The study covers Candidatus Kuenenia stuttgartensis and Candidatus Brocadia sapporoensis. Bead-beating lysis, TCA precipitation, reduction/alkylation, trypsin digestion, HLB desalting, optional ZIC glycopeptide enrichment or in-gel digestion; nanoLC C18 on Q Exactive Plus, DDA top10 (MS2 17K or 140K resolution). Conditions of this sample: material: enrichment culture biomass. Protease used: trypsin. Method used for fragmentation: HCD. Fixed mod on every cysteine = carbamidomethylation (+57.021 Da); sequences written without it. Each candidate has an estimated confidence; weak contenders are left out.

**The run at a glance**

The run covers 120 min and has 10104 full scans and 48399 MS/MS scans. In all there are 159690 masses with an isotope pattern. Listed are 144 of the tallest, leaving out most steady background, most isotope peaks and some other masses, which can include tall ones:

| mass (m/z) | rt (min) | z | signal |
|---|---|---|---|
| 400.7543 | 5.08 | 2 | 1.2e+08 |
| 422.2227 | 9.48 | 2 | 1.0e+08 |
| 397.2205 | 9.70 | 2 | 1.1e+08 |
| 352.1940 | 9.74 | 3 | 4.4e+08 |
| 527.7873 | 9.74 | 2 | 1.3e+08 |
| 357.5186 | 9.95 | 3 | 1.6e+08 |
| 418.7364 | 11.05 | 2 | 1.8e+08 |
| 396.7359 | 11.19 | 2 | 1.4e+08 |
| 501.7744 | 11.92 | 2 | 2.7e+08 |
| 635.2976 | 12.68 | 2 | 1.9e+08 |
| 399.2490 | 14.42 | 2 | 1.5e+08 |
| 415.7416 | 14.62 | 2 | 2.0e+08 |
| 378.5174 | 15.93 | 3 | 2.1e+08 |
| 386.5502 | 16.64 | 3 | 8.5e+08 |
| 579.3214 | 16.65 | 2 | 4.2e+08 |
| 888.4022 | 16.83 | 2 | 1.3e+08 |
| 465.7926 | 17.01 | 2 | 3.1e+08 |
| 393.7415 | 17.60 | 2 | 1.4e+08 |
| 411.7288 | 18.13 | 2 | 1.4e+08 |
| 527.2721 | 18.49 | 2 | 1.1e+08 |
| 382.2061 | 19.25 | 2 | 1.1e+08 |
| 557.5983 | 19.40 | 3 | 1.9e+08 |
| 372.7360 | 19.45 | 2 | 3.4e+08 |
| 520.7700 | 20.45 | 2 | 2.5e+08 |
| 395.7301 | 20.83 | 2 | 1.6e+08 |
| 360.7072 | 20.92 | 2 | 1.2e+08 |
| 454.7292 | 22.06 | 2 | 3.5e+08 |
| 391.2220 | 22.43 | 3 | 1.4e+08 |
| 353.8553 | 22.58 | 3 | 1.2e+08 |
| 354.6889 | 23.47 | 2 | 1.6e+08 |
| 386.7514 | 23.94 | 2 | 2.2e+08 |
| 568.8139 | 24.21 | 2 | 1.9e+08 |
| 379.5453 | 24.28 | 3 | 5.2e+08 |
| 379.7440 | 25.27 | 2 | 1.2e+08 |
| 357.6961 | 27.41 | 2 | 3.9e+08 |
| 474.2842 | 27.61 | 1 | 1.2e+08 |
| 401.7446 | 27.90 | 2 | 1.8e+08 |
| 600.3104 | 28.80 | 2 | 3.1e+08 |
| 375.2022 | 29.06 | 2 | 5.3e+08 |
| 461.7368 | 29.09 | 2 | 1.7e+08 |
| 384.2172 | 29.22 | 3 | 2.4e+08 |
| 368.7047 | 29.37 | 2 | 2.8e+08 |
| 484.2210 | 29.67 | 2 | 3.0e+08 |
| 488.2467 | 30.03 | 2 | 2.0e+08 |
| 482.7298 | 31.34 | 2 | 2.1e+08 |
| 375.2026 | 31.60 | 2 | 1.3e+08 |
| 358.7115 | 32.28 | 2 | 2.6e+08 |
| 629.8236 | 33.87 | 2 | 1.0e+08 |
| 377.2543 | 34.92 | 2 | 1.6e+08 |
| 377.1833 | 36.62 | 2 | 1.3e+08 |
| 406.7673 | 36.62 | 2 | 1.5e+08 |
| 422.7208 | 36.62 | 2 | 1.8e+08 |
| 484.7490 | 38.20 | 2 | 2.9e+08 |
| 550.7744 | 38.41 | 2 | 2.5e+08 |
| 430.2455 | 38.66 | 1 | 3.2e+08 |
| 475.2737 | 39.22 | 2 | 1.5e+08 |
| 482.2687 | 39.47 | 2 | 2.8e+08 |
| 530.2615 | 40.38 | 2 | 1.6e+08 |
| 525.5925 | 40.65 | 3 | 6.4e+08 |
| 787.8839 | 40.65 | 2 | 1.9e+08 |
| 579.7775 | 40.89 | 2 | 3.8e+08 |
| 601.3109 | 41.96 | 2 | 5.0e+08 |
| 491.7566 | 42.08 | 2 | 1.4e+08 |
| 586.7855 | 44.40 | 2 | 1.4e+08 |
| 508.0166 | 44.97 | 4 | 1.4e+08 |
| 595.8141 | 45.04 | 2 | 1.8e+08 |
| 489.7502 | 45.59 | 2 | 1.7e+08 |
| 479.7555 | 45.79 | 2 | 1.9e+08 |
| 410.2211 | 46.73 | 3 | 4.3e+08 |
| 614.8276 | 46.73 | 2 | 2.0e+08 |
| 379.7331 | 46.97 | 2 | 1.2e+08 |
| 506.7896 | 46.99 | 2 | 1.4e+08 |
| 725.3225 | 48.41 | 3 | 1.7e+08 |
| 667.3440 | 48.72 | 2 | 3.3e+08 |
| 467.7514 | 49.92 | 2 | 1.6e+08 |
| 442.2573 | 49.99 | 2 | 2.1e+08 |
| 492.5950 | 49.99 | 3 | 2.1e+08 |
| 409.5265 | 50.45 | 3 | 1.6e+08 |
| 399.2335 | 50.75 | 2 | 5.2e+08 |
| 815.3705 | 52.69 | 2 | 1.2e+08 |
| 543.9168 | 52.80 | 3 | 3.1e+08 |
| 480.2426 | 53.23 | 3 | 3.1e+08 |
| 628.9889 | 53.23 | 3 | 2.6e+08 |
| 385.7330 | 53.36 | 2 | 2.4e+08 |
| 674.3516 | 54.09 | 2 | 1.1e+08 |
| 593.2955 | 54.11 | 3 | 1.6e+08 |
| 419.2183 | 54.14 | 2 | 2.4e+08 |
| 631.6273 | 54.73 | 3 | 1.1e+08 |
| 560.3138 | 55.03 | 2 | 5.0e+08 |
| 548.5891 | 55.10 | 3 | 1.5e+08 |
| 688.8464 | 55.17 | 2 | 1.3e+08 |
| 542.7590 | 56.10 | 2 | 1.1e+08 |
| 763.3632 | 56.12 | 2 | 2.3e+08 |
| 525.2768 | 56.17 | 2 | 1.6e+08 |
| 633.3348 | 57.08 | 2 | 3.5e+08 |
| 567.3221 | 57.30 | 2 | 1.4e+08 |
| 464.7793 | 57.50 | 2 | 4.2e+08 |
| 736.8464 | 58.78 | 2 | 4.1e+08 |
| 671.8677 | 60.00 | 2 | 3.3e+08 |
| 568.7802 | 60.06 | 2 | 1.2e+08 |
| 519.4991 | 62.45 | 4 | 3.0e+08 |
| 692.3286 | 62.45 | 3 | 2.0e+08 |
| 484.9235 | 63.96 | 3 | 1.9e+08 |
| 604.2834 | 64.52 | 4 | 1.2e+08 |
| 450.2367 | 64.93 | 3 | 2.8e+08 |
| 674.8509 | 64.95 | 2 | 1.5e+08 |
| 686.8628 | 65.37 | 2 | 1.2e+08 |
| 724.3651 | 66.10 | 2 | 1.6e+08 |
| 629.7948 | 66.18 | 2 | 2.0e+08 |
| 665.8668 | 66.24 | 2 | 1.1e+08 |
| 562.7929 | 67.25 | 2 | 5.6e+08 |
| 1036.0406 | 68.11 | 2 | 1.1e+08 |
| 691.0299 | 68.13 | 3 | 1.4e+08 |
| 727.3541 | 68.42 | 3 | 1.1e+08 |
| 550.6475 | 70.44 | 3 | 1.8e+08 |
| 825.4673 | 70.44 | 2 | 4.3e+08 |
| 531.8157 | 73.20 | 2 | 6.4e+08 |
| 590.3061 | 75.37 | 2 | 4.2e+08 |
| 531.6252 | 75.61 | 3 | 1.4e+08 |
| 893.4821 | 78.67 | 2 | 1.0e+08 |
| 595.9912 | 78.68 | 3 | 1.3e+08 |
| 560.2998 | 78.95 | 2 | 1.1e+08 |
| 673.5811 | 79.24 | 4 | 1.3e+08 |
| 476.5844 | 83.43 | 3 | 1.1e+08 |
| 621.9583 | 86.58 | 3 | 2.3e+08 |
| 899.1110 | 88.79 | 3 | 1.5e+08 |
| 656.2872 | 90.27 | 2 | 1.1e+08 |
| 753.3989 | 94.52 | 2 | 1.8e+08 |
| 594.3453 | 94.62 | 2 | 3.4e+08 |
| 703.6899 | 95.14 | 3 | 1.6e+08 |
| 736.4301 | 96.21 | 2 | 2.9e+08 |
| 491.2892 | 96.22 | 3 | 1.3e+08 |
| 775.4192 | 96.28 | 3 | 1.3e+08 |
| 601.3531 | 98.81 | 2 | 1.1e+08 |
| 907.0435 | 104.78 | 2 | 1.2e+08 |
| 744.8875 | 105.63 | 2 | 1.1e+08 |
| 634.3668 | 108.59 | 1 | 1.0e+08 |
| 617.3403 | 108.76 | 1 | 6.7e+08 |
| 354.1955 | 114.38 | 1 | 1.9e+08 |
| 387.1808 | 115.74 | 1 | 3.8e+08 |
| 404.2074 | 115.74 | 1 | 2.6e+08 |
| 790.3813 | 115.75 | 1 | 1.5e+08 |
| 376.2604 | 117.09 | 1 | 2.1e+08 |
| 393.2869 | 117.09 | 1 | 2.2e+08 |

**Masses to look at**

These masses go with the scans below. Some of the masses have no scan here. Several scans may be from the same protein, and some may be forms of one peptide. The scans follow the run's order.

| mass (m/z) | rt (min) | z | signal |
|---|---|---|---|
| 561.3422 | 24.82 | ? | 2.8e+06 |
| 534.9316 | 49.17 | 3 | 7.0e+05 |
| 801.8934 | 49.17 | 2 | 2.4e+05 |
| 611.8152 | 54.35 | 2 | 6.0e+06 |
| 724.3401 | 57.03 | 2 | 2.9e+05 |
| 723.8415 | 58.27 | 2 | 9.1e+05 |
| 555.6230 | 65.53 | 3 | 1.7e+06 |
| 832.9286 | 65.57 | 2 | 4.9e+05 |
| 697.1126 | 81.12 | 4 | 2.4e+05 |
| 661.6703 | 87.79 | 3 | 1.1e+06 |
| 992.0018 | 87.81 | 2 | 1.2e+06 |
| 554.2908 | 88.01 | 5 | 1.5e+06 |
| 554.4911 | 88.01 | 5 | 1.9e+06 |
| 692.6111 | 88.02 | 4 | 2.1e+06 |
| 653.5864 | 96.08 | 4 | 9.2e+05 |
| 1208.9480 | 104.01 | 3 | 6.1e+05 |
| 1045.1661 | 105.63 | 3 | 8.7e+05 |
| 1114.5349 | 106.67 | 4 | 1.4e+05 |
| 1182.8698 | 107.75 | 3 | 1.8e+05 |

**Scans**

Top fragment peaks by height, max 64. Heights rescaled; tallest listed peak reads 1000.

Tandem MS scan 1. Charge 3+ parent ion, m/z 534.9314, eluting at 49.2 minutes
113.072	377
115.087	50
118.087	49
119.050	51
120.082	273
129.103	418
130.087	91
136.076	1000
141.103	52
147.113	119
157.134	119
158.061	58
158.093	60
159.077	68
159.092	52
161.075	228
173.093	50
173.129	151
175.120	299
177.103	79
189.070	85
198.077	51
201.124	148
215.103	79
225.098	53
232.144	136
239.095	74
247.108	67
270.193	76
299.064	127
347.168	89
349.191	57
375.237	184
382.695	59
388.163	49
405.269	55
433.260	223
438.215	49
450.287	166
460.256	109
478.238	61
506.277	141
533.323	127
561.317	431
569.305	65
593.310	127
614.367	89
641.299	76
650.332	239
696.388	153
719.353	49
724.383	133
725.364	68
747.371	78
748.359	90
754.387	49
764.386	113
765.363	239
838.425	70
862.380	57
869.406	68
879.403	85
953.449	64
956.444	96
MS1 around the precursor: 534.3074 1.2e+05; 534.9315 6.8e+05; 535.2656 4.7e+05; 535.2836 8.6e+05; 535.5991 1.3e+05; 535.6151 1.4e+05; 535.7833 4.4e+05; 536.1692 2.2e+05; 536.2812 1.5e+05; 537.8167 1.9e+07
Ion assignments:
y1 +R	175.120
y3 +SL	375.237
y4 +M	506.277
y5 +S	593.310
y6 +G	650.332
y7 +N[Deamidated]	765.363
y8 +N	879.403
b2 +RL	270.193
b3 +Y	433.260
b4 +Q	561.317
b5 +Y	724.383
b6 +N	838.425
b7 +N[Deamidated]	953.449
y1-NH3	158.093
y8-NH3	862.380
a4	533.323
a5	696.388
internal SL-CO	173.129
internal SL	201.124
Imm-Y	136.076
What it could be:
1. RLYQYNN[Deamidated]GSMSLR [high]
Source protein: Formate dehydrogenase (fdhA_2, A0A2C9CJD0, Kuenenia stuttgartiensis)

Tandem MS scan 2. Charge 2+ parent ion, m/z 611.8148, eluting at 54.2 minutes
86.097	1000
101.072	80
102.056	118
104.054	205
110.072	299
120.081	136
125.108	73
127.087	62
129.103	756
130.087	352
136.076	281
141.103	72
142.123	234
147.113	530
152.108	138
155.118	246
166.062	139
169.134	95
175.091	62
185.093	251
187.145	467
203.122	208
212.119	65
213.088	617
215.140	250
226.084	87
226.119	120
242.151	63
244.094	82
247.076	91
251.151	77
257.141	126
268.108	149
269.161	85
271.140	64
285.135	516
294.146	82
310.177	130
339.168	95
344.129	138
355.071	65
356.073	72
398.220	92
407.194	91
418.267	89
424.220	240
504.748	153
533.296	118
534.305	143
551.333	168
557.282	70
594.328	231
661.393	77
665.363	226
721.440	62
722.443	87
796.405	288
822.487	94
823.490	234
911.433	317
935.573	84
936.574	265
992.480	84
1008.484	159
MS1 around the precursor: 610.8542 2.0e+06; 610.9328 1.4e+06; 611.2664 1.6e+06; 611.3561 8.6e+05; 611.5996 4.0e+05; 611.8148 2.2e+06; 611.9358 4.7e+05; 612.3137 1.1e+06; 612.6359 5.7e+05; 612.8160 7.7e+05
Ion assignments:
y1 +K	147.113
y2 +Y	310.177
y3 +N	424.220
y5 +GI	594.328
y6 +A	665.363
y7 +M	796.405
y8 +D	911.433
y9 +P	1008.484
y9++	504.748
b2 +LT	215.140
y1-H2O	129.103
y1-NH3	130.087
y3-NH3	407.194
a2	187.145
internal PD-CO	185.093
internal PD	213.088
internal AGI	242.151
internal DM	247.076
internal PDM	344.129
Imm-L/I	86.097
Imm-M	104.054
Imm-Y	136.076
What it could be:
1. LTPDMAGINYK [high]
Source protein: Formate dehydrogenase (fdhA_2, A0A2C9CJD0, Kuenenia stuttgartiensis)

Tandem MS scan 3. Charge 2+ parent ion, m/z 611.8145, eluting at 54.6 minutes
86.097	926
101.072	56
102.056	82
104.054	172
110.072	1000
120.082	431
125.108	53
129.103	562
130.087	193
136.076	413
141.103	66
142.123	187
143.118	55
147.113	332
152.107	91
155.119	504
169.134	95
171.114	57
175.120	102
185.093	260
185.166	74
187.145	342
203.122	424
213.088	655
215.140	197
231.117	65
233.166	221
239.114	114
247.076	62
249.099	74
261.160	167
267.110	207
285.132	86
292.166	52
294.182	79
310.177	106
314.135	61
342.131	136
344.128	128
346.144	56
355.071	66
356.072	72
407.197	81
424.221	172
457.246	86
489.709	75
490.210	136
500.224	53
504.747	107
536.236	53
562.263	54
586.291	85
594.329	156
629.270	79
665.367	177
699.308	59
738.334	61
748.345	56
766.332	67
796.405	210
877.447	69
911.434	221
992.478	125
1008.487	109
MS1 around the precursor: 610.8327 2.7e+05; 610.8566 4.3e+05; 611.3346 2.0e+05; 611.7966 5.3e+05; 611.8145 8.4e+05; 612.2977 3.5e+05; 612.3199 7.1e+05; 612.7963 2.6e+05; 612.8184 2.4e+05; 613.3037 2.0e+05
Same precursor as scan 2 and at about the same time. Recurring here: that scan's y2, y3, y5, y6, y7, y8, y9 and y9++.
Ion assignments:
y1 +K	147.113
y2 +Y	310.177
y3 +N	424.221
y5 +GI	594.329
y6 +A	665.367
y7 +M	796.405
y8 +D	911.434
y9 +P	1008.487
y9++	504.747
b2 +LT	215.140
y1-H2O	129.103
y1-NH3	130.087
y2-H2O	292.166
y3-NH3	407.197
b3-H2O	294.182
a2	187.145
internal TPD	314.135
internal PDM	344.128
Imm-L/I	86.097
Imm-M	104.054
Imm-Y	136.076
What it could be:
1. LTPDMAGINYK [high]
Source protein: Formate dehydrogenase (fdhA_2, A0A2C9CJD0, Kuenenia stuttgartiensis)
Apparently also in the isolation window: VMDYKEYFK, charge 2, m/z 611.80; its peaks: b2 231.117, b3 346.144, y3 457.246, y4 586.291, y6 877.447, y7 992.478

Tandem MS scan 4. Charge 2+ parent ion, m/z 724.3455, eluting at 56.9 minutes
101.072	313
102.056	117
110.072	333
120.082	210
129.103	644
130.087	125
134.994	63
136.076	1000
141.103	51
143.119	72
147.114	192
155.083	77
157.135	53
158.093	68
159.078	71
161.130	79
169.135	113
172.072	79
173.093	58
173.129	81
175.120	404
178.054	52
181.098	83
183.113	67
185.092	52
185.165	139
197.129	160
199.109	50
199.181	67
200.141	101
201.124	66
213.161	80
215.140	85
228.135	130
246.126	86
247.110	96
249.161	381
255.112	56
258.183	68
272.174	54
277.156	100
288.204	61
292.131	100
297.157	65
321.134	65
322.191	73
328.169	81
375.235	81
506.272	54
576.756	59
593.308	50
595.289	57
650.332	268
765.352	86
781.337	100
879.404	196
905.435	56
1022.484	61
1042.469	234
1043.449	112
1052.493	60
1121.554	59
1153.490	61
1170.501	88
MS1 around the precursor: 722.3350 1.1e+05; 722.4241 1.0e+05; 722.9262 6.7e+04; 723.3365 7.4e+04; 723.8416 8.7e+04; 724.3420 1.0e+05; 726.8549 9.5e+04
Ion assignments:
y1 +R	175.120
y2 +L	288.204
y3 +S	375.235
y4 +M	506.272
y5 +S	593.308
y6 +G	650.332
y7 +N[Deamidated]	765.352
y8 +N	879.404
y9 +Y	1042.469
b2 +LY	277.156
y1-NH3	158.093
y10-NH3	1153.490
y10-H2O++	576.756
a2	249.161
Imm-Q	101.072
Imm-Y	136.076
What it could be:
1. LYQYNN[Deamidated]GSMSLR via the M+1 peak [fairly high]
Source protein: Formate dehydrogenase (fdhA_2, A0A2C9CJD0, Kuenenia stuttgartiensis)

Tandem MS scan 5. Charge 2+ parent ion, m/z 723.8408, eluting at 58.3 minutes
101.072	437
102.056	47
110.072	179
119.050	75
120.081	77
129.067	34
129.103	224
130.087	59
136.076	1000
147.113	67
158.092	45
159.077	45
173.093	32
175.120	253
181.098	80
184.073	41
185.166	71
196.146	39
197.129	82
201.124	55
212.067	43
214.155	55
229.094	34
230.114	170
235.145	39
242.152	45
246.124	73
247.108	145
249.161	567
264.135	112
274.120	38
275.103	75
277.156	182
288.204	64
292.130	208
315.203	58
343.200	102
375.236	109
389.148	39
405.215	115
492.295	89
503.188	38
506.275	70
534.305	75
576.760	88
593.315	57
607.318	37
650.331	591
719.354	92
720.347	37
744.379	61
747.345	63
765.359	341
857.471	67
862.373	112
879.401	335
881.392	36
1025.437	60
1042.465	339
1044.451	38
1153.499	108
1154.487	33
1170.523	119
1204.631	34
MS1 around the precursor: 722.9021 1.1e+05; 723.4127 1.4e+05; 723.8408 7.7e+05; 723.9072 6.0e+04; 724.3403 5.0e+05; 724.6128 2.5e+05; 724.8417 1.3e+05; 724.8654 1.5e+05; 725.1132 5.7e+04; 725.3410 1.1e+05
Against scan 1, the neutral mass is about 156.11 Da lighter. Recurring here: that scan's y1, y3, y4, y5, y6, y7 and y8. Moved by the same mass: that scan's b3 to 277.156 (b2 here), b4 to 405.215 (b3 here).
Ion assignments:
y1 +R	175.120
y2 +L	288.204
y3 +S	375.236
y4 +M	506.275
y5 +S	593.315
y6 +G	650.331
y7 +N[Deamidated]	765.359
y8 +N	879.401
y9 +Y	1042.465
y10 +Q	1170.523
b2 +LY	277.156
b3 +Q	405.215
y1-NH3	158.092
y7-H2O	747.345
y8-NH3	862.373
y9-NH3	1025.437
y10-NH3	1153.499
y10-H2O++	576.760
a2	249.161
internal SL	201.124
internal YQ-CO	264.135
internal YQ	292.130
Imm-Q	101.072
Imm-Y	136.076
What it could be:
1. LYQYNN[Deamidated]GSMSLR [high]
Source protein: Formate dehydrogenase (fdhA_2, A0A2C9CJD0, Kuenenia stuttgartiensis)

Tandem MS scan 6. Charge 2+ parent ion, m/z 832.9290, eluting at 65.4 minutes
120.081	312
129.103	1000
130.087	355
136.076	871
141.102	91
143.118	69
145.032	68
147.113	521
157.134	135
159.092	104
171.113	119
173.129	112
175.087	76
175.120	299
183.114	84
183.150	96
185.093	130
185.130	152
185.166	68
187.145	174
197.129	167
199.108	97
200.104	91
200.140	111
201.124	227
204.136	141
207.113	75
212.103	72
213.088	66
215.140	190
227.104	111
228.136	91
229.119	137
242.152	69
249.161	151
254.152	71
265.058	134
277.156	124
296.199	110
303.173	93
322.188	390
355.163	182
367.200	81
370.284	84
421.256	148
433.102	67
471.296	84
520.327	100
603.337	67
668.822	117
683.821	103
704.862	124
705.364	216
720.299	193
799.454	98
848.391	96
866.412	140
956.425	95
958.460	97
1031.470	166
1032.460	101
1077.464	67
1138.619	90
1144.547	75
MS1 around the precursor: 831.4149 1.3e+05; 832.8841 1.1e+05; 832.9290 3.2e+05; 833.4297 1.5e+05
Ion assignments:
y1 +K	147.113
y8	1031.470
y9 +L	1144.547
b2 +LA	185.130
b3 +H	322.188
b4 +V	421.256
b5 +V	520.327
y1-H2O	129.103
y1-NH3	130.087
a2	157.134
Imm-F	120.081
Imm-Y	136.076
What it could be:
1. LAHVVLPTSCYFEK via the M+1 peak [low]
Source protein: Formate dehydrogenase (fdhA_2, A0A2C9CJD0, Kuenenia stuttgartiensis), if the peptide is right

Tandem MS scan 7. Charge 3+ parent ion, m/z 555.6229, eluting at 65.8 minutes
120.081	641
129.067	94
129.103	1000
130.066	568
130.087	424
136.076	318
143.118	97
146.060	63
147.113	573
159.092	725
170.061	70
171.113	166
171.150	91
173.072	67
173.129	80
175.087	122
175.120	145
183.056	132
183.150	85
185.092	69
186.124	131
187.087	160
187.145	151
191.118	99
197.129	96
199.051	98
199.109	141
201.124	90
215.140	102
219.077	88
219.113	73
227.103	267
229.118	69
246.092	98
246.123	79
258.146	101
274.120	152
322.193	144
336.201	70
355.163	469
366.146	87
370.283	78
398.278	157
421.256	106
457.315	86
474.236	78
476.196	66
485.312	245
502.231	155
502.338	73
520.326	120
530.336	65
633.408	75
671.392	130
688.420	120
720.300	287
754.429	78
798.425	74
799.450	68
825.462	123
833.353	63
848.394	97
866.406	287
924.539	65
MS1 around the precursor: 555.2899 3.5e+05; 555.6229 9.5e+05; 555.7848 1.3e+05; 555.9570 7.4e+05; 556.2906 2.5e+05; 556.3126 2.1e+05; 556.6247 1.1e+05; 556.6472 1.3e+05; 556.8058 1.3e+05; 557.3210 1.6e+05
Ion assignments:
y1 +K	147.113
y6	833.353
b3 +LAH	322.193
b4 +V	421.256
b5 +V	520.326
b6 +L	633.408
y1-H2O	129.103
y1-NH3	130.087
y2-H2O	258.146
y2-NH3++	130.066
internal HVV	336.201
Imm-F	120.081
Imm-Y	136.076
What it could be:
1. LAHVVLPTSCYFEK via the M+1 peak [medium]
Source protein: Formate dehydrogenase (fdhA_2, A0A2C9CJD0, Kuenenia stuttgartiensis), if the peptide is right

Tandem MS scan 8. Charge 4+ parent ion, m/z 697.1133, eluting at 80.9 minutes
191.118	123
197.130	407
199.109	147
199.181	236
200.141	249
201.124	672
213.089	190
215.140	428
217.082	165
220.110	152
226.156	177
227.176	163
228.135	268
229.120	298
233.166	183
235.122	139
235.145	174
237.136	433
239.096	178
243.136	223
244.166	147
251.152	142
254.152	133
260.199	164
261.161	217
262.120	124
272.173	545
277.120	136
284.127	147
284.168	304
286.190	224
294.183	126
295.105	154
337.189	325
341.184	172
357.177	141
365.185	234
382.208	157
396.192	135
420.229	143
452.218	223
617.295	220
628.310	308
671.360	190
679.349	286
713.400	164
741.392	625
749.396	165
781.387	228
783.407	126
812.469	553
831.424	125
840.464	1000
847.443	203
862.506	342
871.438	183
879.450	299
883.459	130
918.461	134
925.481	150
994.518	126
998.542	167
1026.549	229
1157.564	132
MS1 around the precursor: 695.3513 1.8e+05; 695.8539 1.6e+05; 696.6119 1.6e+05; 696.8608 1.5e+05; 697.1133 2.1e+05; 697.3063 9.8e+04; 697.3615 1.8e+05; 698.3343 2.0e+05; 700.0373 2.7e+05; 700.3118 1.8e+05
Ion assignments:
y13++	781.387
y15++ +PV	879.450
b6	628.310
b7 +L	741.392
b8 +V	840.464
b9 +W	1026.549
y12-H2O++	679.349
b3-NH3	382.208
b3-H2O++	191.118
a7	713.400
a8	812.469
a9	998.542
What it could be:
1. RLEGDGLVWPVWDM[Oxidation]NHPGTPILHK via the M+2 peak [medium]
2. RLEGDGLVWPVW[Oxidation]DMNHPGTPILHK via the M+2 peak [very low]
Source protein: Formate dehydrogenase (fdhA_2, A0A2C9CJD0, Kuenenia stuttgartiensis)

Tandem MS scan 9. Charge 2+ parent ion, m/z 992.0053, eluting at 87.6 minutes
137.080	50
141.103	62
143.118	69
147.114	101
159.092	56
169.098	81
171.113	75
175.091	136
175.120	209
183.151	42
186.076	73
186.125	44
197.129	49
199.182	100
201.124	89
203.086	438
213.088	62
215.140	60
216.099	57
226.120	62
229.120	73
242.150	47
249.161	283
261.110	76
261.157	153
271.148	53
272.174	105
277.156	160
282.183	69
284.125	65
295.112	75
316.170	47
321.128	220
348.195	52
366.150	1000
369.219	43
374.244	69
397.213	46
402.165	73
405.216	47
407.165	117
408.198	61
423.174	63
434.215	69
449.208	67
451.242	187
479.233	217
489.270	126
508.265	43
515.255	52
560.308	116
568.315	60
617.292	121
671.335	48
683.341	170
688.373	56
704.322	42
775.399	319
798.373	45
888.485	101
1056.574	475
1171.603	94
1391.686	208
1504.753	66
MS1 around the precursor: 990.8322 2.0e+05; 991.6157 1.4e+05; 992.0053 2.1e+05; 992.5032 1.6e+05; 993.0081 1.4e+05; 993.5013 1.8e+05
Ion assignments:
y1 +K	147.114
y2 +N	261.157
y3 +I	374.244
y4 +D	489.270
y5 +A	560.308
y6 +Q	688.373
y7 +S	775.399
y8 +I	888.485
y10 +PA	1056.574
y11 +D	1171.603
y13 +GY	1391.686
b2 +AM	203.086
b3 +Y	366.150
b4 +I	479.233
y6-NH3	671.335
a2	175.091
a4	451.242
internal PA-CO	141.103
internal IG-CO	143.118
internal PA	169.098
internal IG	171.113
internal IS	201.124
internal DP	213.088
internal SQ	216.099
internal DI	229.120
internal YI-CO	249.161
internal YI	277.156
internal PAI	282.183
internal DPA	284.125
internal MY	295.112
internal PAIS	369.219
internal DPAI	397.213
internal SQAD	402.165
internal MYI	408.198
internal IGYD	449.208
internal PAISQA	568.315
What it could be:
1. AMYIIGYDPAISQADINK [high]
Source protein: Formate dehydrogenase (fdhA_2, A0A2C9CJD0, Kuenenia stuttgartiensis)

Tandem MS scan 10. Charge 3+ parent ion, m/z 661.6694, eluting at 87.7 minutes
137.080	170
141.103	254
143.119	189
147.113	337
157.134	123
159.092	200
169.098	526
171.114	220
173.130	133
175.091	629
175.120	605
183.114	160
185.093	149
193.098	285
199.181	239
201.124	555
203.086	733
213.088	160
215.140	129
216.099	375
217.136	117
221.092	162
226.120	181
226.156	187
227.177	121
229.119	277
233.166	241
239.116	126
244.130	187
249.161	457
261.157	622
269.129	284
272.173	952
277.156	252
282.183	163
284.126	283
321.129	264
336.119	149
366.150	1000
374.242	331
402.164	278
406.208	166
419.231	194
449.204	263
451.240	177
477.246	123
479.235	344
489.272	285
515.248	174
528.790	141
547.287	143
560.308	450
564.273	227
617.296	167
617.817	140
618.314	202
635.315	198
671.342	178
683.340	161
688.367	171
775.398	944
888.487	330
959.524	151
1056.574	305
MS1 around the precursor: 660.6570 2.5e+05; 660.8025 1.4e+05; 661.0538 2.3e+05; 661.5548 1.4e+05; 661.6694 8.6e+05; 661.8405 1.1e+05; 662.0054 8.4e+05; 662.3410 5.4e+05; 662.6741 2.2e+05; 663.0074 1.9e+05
Same neutral mass as scan 9, at another charge and at about the same time. Recurring here: that scan's y2, y3, y4, y5, y6, y7, y8 and y10.
Ion assignments:
y1 +K	147.113
y2 +N	261.157
y3 +I	374.242
y4 +D	489.272
y5 +A	560.308
y6 +Q	688.367
y7 +S	775.398
y8 +I	888.487
y9 +A	959.524
y10 +P	1056.574
y10++	528.790
b2 +AM	203.086
b3 +Y	366.150
b4 +I	479.235
y2-NH3	244.130
y6-NH3	671.342
a2	175.091
a4	451.240
internal PAI	282.183
internal DPA	284.126
internal GYD	336.119
internal SQAD	402.164
internal IGYD	449.204
What it could be:
1. AMYIIGYDPAISQADINK [high]
Source protein: Formate dehydrogenase (fdhA_2, A0A2C9CJD0, Kuenenia stuttgartiensis)

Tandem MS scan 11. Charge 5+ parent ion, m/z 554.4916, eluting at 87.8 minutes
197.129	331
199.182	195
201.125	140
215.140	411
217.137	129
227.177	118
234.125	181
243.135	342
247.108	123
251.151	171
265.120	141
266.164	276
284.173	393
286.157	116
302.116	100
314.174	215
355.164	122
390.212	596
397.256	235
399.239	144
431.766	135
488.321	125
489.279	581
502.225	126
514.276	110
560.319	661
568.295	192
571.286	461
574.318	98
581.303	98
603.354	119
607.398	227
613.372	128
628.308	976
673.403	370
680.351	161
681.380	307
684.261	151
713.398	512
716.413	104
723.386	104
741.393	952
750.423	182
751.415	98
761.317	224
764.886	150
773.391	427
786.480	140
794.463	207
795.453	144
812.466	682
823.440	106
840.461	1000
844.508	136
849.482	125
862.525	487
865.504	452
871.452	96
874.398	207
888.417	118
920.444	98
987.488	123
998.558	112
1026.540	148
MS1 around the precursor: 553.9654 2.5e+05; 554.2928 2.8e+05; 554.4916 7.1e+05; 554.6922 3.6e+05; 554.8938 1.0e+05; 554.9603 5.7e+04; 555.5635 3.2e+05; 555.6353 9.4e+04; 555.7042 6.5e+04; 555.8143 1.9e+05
Ion assignments:
y2 +HK	284.173
y3 +L	397.256
y5 +PI	607.398
y8 +PGT	862.525
y8++	431.766
y12++	680.351
y13++ +W	773.391
y15++ +PV	871.452
y15+++	581.303
b3 +RLE	399.239
b5 +GD	571.286
b6 +G	628.308
b7 +L	741.393
b8 +V	840.461
b9 +W	1026.540
y2-H2O	266.164
y8-H2O	844.508
y13-NH3++	764.886
b7-H2O	723.386
b8-NH3	823.440
a7	713.398
a8	812.466
What it could be:
1. RLEGDGLVWPVWDMNHPGTPILHK via the M+1 peak [high]
Source protein: Formate dehydrogenase (fdhA_2, A0A2C9CJD0, Kuenenia stuttgartiensis)

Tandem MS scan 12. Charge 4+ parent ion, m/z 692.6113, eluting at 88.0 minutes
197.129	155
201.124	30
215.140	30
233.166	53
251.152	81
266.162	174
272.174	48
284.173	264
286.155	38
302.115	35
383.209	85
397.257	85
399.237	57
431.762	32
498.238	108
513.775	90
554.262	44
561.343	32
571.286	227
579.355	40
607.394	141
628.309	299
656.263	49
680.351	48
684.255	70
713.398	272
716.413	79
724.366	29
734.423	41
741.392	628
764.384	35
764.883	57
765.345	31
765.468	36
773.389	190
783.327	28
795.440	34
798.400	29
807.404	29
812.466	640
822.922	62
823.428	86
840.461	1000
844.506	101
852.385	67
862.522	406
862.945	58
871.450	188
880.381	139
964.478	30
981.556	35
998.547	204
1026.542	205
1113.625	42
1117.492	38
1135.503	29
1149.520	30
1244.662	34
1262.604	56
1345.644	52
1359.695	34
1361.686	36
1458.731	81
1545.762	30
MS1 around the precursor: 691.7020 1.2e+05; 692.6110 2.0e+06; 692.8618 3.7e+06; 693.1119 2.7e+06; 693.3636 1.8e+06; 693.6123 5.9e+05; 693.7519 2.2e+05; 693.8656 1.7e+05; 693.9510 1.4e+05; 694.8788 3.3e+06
Ion assignments:
y2 +HK	284.173
y3 +L	397.257
y5 +PI	607.394
y7 +GT	765.468
y8 +P	862.522
y8++	431.762
y10 +NH	1113.625
y11 +M	1244.662
y12 +D	1359.695
y12++	680.351
y13 +W	1545.762
y13++	773.389
y14++ +V	822.922
y15++ +P	871.450
b3 +RLE	399.237
b5 +GD	571.286
b6 +G	628.309
b7 +L	741.392
b8 +V	840.461
b9 +W	1026.542
b9++	513.775
y2-H2O	266.162
y8-H2O	844.506
y13-H2O++	764.384
y13-NH3++	764.883
y15-NH3++	862.945
b5-NH3	554.262
b7-NH3	724.366
b8-NH3	823.428
a7	713.398
a8	812.466
a9	998.547
internal PV	197.129
internal LH	251.152
internal VW	286.155
internal WD	302.115
internal VWP	383.209
internal PVWD	498.238
internal PGTPIL	579.355
What it could be:
1. RLEGDGLVWPVWDMNHPGTPILHK [high]
Source protein: Formate dehydrogenase (fdhA_2, A0A2C9CJD0, Kuenenia stuttgartiensis)

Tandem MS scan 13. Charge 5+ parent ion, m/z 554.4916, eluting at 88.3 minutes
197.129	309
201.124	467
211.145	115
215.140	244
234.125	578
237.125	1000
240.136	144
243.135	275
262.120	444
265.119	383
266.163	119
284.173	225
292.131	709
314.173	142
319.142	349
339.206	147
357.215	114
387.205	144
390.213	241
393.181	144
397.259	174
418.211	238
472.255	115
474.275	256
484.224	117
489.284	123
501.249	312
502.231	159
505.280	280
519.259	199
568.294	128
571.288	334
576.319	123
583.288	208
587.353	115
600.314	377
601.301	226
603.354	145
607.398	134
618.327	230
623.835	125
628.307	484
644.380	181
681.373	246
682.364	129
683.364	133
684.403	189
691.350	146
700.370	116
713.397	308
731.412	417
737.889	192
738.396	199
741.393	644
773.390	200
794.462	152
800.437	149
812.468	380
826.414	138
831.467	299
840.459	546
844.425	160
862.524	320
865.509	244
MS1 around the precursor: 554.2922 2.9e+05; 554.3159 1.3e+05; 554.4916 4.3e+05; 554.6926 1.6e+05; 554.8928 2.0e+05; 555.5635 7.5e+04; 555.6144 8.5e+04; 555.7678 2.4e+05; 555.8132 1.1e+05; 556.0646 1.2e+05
Ion assignments:
y2 +HK	284.173
y3 +L	397.259
y5 +PI	607.398
y8 +PGT	862.524
y13++	773.390
b5	571.288
b6 +G	628.307
b7 +L	741.393
b8 +V	840.459
y2-H2O	266.163
a6	600.314
a7	713.397
a8	812.468
What it could be:
1. RLEGDGLVWPVWDMNHPGTPILHK via the M+1 peak [fairly high]
Source protein: Formate dehydrogenase (fdhA_2, A0A2C9CJD0, Kuenenia stuttgartiensis)

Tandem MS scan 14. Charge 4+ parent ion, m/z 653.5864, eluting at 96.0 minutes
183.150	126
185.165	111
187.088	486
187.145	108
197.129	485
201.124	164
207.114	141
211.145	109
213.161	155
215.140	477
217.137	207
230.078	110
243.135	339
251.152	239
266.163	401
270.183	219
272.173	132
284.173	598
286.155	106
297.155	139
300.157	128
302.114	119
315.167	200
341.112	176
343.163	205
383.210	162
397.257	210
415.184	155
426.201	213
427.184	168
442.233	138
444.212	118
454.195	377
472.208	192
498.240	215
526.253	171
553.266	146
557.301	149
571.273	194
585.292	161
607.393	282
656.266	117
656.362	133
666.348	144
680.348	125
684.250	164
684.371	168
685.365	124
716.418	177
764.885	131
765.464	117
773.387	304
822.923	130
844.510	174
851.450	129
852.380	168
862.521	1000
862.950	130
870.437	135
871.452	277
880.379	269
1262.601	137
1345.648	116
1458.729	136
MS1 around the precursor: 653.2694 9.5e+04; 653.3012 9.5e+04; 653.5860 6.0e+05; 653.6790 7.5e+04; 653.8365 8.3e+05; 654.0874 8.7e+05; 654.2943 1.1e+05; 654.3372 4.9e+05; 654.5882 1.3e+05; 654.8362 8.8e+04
Against scan 12, this peptide measures about 156.10 Da lighter. Recurring here: scan 12's y3, y5, y7, y8, y12++, y13++, y14++ and y15++. Moved by the same mass: that scan's b3 to 243.135 (b2 here), b5 to 415.184 (b4 here), b6 to 472.208 (b5 here), b7 to 585.292 (b6 here), b9 to 870.437 (b8 here).
Ion assignments:
y2 +HK	284.173
y3 +L	397.257
y5 +PI	607.393
y7 +GT	765.464
y8 +P	862.521
y12++	680.348
y13++ +W	773.387
y14++ +V	822.923
y15++ +P	871.452
b2 +LE	243.135
b3 +G	300.157
b4 +D	415.184
b5 +G	472.208
b6 +L	585.292
b8 +VW	870.437
y2-H2O	266.163
y8-H2O	844.510
b5-H2O	454.195
b7-H2O	666.348
a2	215.140
a5	444.212
internal PI-CO	183.150
internal LV-CO	185.165
internal PV	197.129
internal PI	211.145
internal LV	213.161
internal GDG	230.078
internal LH	251.152
internal GLV	270.183
internal VW	286.155
internal WD	302.114
internal GDGL	343.163
internal VWP	383.210
internal PVWD	498.240
What it could be:
1. LEGDGLVWPVWDMNHPGTPILHK [high]
Source protein: Formate dehydrogenase (fdhA_2, A0A2C9CJD0, Kuenenia stuttgartiensis)

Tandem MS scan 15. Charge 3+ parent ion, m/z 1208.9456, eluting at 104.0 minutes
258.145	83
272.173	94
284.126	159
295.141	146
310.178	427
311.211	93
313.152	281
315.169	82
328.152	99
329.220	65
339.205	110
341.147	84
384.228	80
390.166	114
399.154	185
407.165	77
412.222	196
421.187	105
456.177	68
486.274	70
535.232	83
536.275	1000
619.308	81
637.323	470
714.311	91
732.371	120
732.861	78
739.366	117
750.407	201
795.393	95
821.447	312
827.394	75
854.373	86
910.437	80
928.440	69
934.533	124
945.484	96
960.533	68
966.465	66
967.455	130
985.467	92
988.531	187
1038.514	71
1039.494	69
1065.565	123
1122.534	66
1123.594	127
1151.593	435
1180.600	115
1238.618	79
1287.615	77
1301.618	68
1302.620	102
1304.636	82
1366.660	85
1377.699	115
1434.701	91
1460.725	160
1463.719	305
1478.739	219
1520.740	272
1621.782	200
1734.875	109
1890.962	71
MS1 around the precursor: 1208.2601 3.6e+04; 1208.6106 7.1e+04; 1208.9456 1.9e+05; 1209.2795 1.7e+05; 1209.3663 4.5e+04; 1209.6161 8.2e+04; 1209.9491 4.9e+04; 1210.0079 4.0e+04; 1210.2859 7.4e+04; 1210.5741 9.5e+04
Ion assignments:
y2 +YK	310.178
y4 +PE	536.275
y5 +T	637.323
y6 +L	750.407
y7 +A	821.447
y8 +L	934.533
y9 +M	1065.565
y10 +D	1180.600
y12 +GE	1366.660
y13 +P	1463.719
y13++	732.371
y14 +G	1520.740
y15 +T	1621.782
y16 +L	1734.875
y26++	1460.725
b3 +LGS	258.145
b9	988.531
b10 +Y	1151.593
b12 +PE	1377.699
b13 +T	1478.739
b17++	945.484
y5-H2O	619.308
b4-H2O	339.205
b5-H2O	486.274
a9	960.533
a10	1123.594
internal PGE	284.126
internal PTN-H2O	295.141
internal PTN	313.152
internal TNV	315.169
internal PET	328.152
internal GPGE	341.147
internal YPE	390.166
internal PGED	399.154
internal PTNV	412.222
internal SFHY	535.232
What it could be:
1. LGSVFLSFHYPETPTNVLTGPGEDMLALTPEYK via the M+1 peak [fairly high]
Source protein: Formate dehydrogenase (fdhA_2, A0A2C9CJD0, Kuenenia stuttgartiensis)

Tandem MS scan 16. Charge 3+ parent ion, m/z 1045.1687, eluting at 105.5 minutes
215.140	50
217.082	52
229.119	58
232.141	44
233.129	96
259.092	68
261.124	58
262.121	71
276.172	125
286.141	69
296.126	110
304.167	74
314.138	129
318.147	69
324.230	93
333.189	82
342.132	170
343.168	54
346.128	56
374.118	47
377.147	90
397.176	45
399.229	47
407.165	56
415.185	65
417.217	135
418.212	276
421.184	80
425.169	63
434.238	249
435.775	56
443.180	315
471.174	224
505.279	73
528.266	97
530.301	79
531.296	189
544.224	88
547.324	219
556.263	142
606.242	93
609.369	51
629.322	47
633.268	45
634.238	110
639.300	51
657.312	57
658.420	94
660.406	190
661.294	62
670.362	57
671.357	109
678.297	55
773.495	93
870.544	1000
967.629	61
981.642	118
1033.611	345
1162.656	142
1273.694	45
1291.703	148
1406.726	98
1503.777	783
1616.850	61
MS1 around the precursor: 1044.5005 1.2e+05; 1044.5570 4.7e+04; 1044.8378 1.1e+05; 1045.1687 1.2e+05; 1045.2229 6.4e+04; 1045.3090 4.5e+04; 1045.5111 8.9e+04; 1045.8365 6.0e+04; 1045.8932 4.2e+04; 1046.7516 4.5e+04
Ion assignments:
y2 +GR	232.141
y3 +T	333.189
y4 +T	434.238
y5 +L	547.324
y6 +L	660.406
y7 +L	773.495
y8 +P	870.544
y8++	435.775
y9 +Y	1033.611
y10 +E	1162.656
y11 +E	1291.703
y12 +D	1406.726
y13 +P	1503.777
y14 +L	1616.850
b6	678.297
y4-NH3	417.217
y5-NH3	530.301
y11-H2O	1273.694
internal LT	215.140
internal SE	217.082
internal DL	229.119
internal YP-CO	233.129
internal EE	259.092
internal YP	261.124
internal FN	262.121
internal TPS	286.141
internal PSE-H2O	296.126
internal PSE	314.138
internal PLL	324.230
internal PDE	342.132
internal SEE	346.128
internal FND	377.147
internal TPSE	415.185
internal PSEE	443.180
internal PDEE	471.174
internal PSEEL	556.263
internal PDEEY	634.238
What it could be:
1. GMFNDLMYTPSEELPDEEYPLLLTTGR via the M+2 peak [high]
Source protein: Formate dehydrogenase (fdhA_2, A0A2C9CJD0, Kuenenia stuttgartiensis)

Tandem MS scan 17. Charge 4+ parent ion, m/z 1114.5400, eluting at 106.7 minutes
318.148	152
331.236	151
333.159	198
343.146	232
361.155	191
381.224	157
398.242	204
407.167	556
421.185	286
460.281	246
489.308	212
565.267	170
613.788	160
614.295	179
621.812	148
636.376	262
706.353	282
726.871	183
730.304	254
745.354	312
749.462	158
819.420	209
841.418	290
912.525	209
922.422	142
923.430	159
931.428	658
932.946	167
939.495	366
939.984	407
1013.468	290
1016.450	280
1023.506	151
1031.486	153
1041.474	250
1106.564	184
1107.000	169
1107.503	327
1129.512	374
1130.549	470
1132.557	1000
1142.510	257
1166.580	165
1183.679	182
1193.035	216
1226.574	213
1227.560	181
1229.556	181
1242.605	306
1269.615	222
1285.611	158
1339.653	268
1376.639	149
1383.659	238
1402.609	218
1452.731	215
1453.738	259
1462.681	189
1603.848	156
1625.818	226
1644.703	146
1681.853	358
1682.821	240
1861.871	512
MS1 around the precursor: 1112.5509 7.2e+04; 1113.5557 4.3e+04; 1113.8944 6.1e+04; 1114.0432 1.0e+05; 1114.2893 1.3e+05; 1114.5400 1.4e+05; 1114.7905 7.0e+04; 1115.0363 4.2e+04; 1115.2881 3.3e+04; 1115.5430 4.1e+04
Ion assignments:
y3 +IAK	331.236
y4 +E	460.281
y6 +MD	706.353
y7 +I	819.420
y10 +PSE	1132.557
y11 +H	1269.615
y12 +N	1383.659
y16	1861.871
y16++	931.428
y18++ +GY	1041.474
y19++ +M	1107.000
y20++ +A	1142.510
y21++ +T	1193.035
y16-H2O++	922.422
internal GYP	318.148
internal ICS-H2O	343.146
internal ICS	361.155
internal PMSYNH	730.304
y19++ 13C	1107.503
What it could be:
1. AIPLPEGTKSDWDIICSIATAMGYPMSYNHPSEIMDEIAK via the M+3 peak [fairly high]
Source protein: Formate dehydrogenase (fdhA_2, A0A2C9CJD0, Kuenenia stuttgartiensis)

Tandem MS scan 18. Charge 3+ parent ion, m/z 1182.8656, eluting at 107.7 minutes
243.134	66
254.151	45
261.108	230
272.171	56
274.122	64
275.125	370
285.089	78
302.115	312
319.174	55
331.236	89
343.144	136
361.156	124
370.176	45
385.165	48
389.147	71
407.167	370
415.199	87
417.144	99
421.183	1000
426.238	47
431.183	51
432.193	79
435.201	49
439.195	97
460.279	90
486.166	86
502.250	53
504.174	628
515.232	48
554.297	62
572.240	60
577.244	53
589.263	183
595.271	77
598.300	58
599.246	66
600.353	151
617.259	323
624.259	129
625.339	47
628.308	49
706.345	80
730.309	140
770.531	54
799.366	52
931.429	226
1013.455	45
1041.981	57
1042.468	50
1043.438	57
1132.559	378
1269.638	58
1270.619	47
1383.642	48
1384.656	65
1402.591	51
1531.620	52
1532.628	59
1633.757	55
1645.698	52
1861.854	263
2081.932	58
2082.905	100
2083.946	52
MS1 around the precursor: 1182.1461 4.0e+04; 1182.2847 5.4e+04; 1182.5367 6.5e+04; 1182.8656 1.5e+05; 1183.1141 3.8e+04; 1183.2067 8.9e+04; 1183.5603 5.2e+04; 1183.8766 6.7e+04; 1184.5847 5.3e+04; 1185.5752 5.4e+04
Ion assignments:
y3 +IAK	331.236
y4 +E	460.279
y6 +MD	706.345
y10	1132.559
y14	1633.757
y16 +PM	1861.854
y16++	931.429
y18 +GY	2081.932
b3 +SDW	389.147
b4 +D	504.174
b5 +I	617.259
b4-H2O	486.166
b5-H2O	599.246
a3	361.156
a5	589.263
internal WDI	415.199
internal DWD	417.144
internal CSIA	432.193
What it could be:
1. SDWDIICSIATAMGYPMSYNHPSEIMDEIAK via the M+1 peak [fairly high]
Source protein: Formate dehydrogenase (fdhA_2, A0A2C9CJD0, Kuenenia stuttgartiensis)

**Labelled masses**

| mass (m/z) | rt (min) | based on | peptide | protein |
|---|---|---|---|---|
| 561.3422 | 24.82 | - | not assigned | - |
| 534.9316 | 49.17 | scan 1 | RLYQYNN[Deamidated]GSMSLR | Formate dehydrogenase (A0A2C9CJD0) |
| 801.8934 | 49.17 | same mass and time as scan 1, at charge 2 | RLYQYNN[Deamidated]GSMSLR | Formate dehydrogenase (A0A2C9CJD0) |
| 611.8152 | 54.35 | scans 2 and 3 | LTPDMAGINYK | Formate dehydrogenase (A0A2C9CJD0) |
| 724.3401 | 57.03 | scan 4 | LYQYNN[Deamidated]GSMSLR via the M+1 peak | Formate dehydrogenase (A0A2C9CJD0) |
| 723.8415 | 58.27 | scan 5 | LYQYNN[Deamidated]GSMSLR | Formate dehydrogenase (A0A2C9CJD0) |
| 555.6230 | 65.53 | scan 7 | LAHVVLPTSCYFEK via the M+1 peak (uncertain) | Formate dehydrogenase (A0A2C9CJD0), if the peptide is right |
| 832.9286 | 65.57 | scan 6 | LAHVVLPTSCYFEK via the M+1 peak (uncertain) | Formate dehydrogenase (A0A2C9CJD0), if the peptide is right |
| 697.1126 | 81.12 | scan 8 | RLEGDGLVWPVWDM[Oxidation]NHPGTPILHK via the M+2 peak (site uncertain) | Formate dehydrogenase (A0A2C9CJD0) |
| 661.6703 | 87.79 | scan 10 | AMYIIGYDPAISQADINK | Formate dehydrogenase (A0A2C9CJD0) |
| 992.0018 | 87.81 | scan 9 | AMYIIGYDPAISQADINK | Formate dehydrogenase (A0A2C9CJD0) |
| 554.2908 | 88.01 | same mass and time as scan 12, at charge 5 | RLEGDGLVWPVWDMNHPGTPILHK | Formate dehydrogenase (A0A2C9CJD0) |
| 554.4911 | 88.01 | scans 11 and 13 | RLEGDGLVWPVWDMNHPGTPILHK via the M+1 peak | Formate dehydrogenase (A0A2C9CJD0) |
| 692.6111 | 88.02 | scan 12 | RLEGDGLVWPVWDMNHPGTPILHK | Formate dehydrogenase (A0A2C9CJD0) |
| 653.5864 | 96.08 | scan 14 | LEGDGLVWPVWDMNHPGTPILHK | Formate dehydrogenase (A0A2C9CJD0) |
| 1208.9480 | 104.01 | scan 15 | LGSVFLSFHYPETPTNVLTGPGEDMLALTPEYK via the M+1 peak | Formate dehydrogenase (A0A2C9CJD0) |
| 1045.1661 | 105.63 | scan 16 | GMFNDLMYTPSEELPDEEYPLLLTTGR via the M+2 peak | Formate dehydrogenase (A0A2C9CJD0) |
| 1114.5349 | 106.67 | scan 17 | AIPLPEGTKSDWDIICSIATAMGYPMSYNHPSEIMDEIAK via the M+3 peak | Formate dehydrogenase (A0A2C9CJD0) |
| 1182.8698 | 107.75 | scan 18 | SDWDIICSIATAMGYPMSYNHPSEIMDEIAK via the M+1 peak | Formate dehydrogenase (A0A2C9CJD0) |

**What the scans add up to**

- Scans 1, 2, 3, 4, 5, 8, 9, 10, 11, 12, 13, 14, 15, 16, 17 and 18: 10 peptides of Formate dehydrogenase (fdhA_2, A0A2C9CJD0, Kuenenia stuttgartiensis). These scans cover residues 611-628, 682-756, 764-803 and 855-887 of its 896 residues. Scans 6 and 7 may belong here too.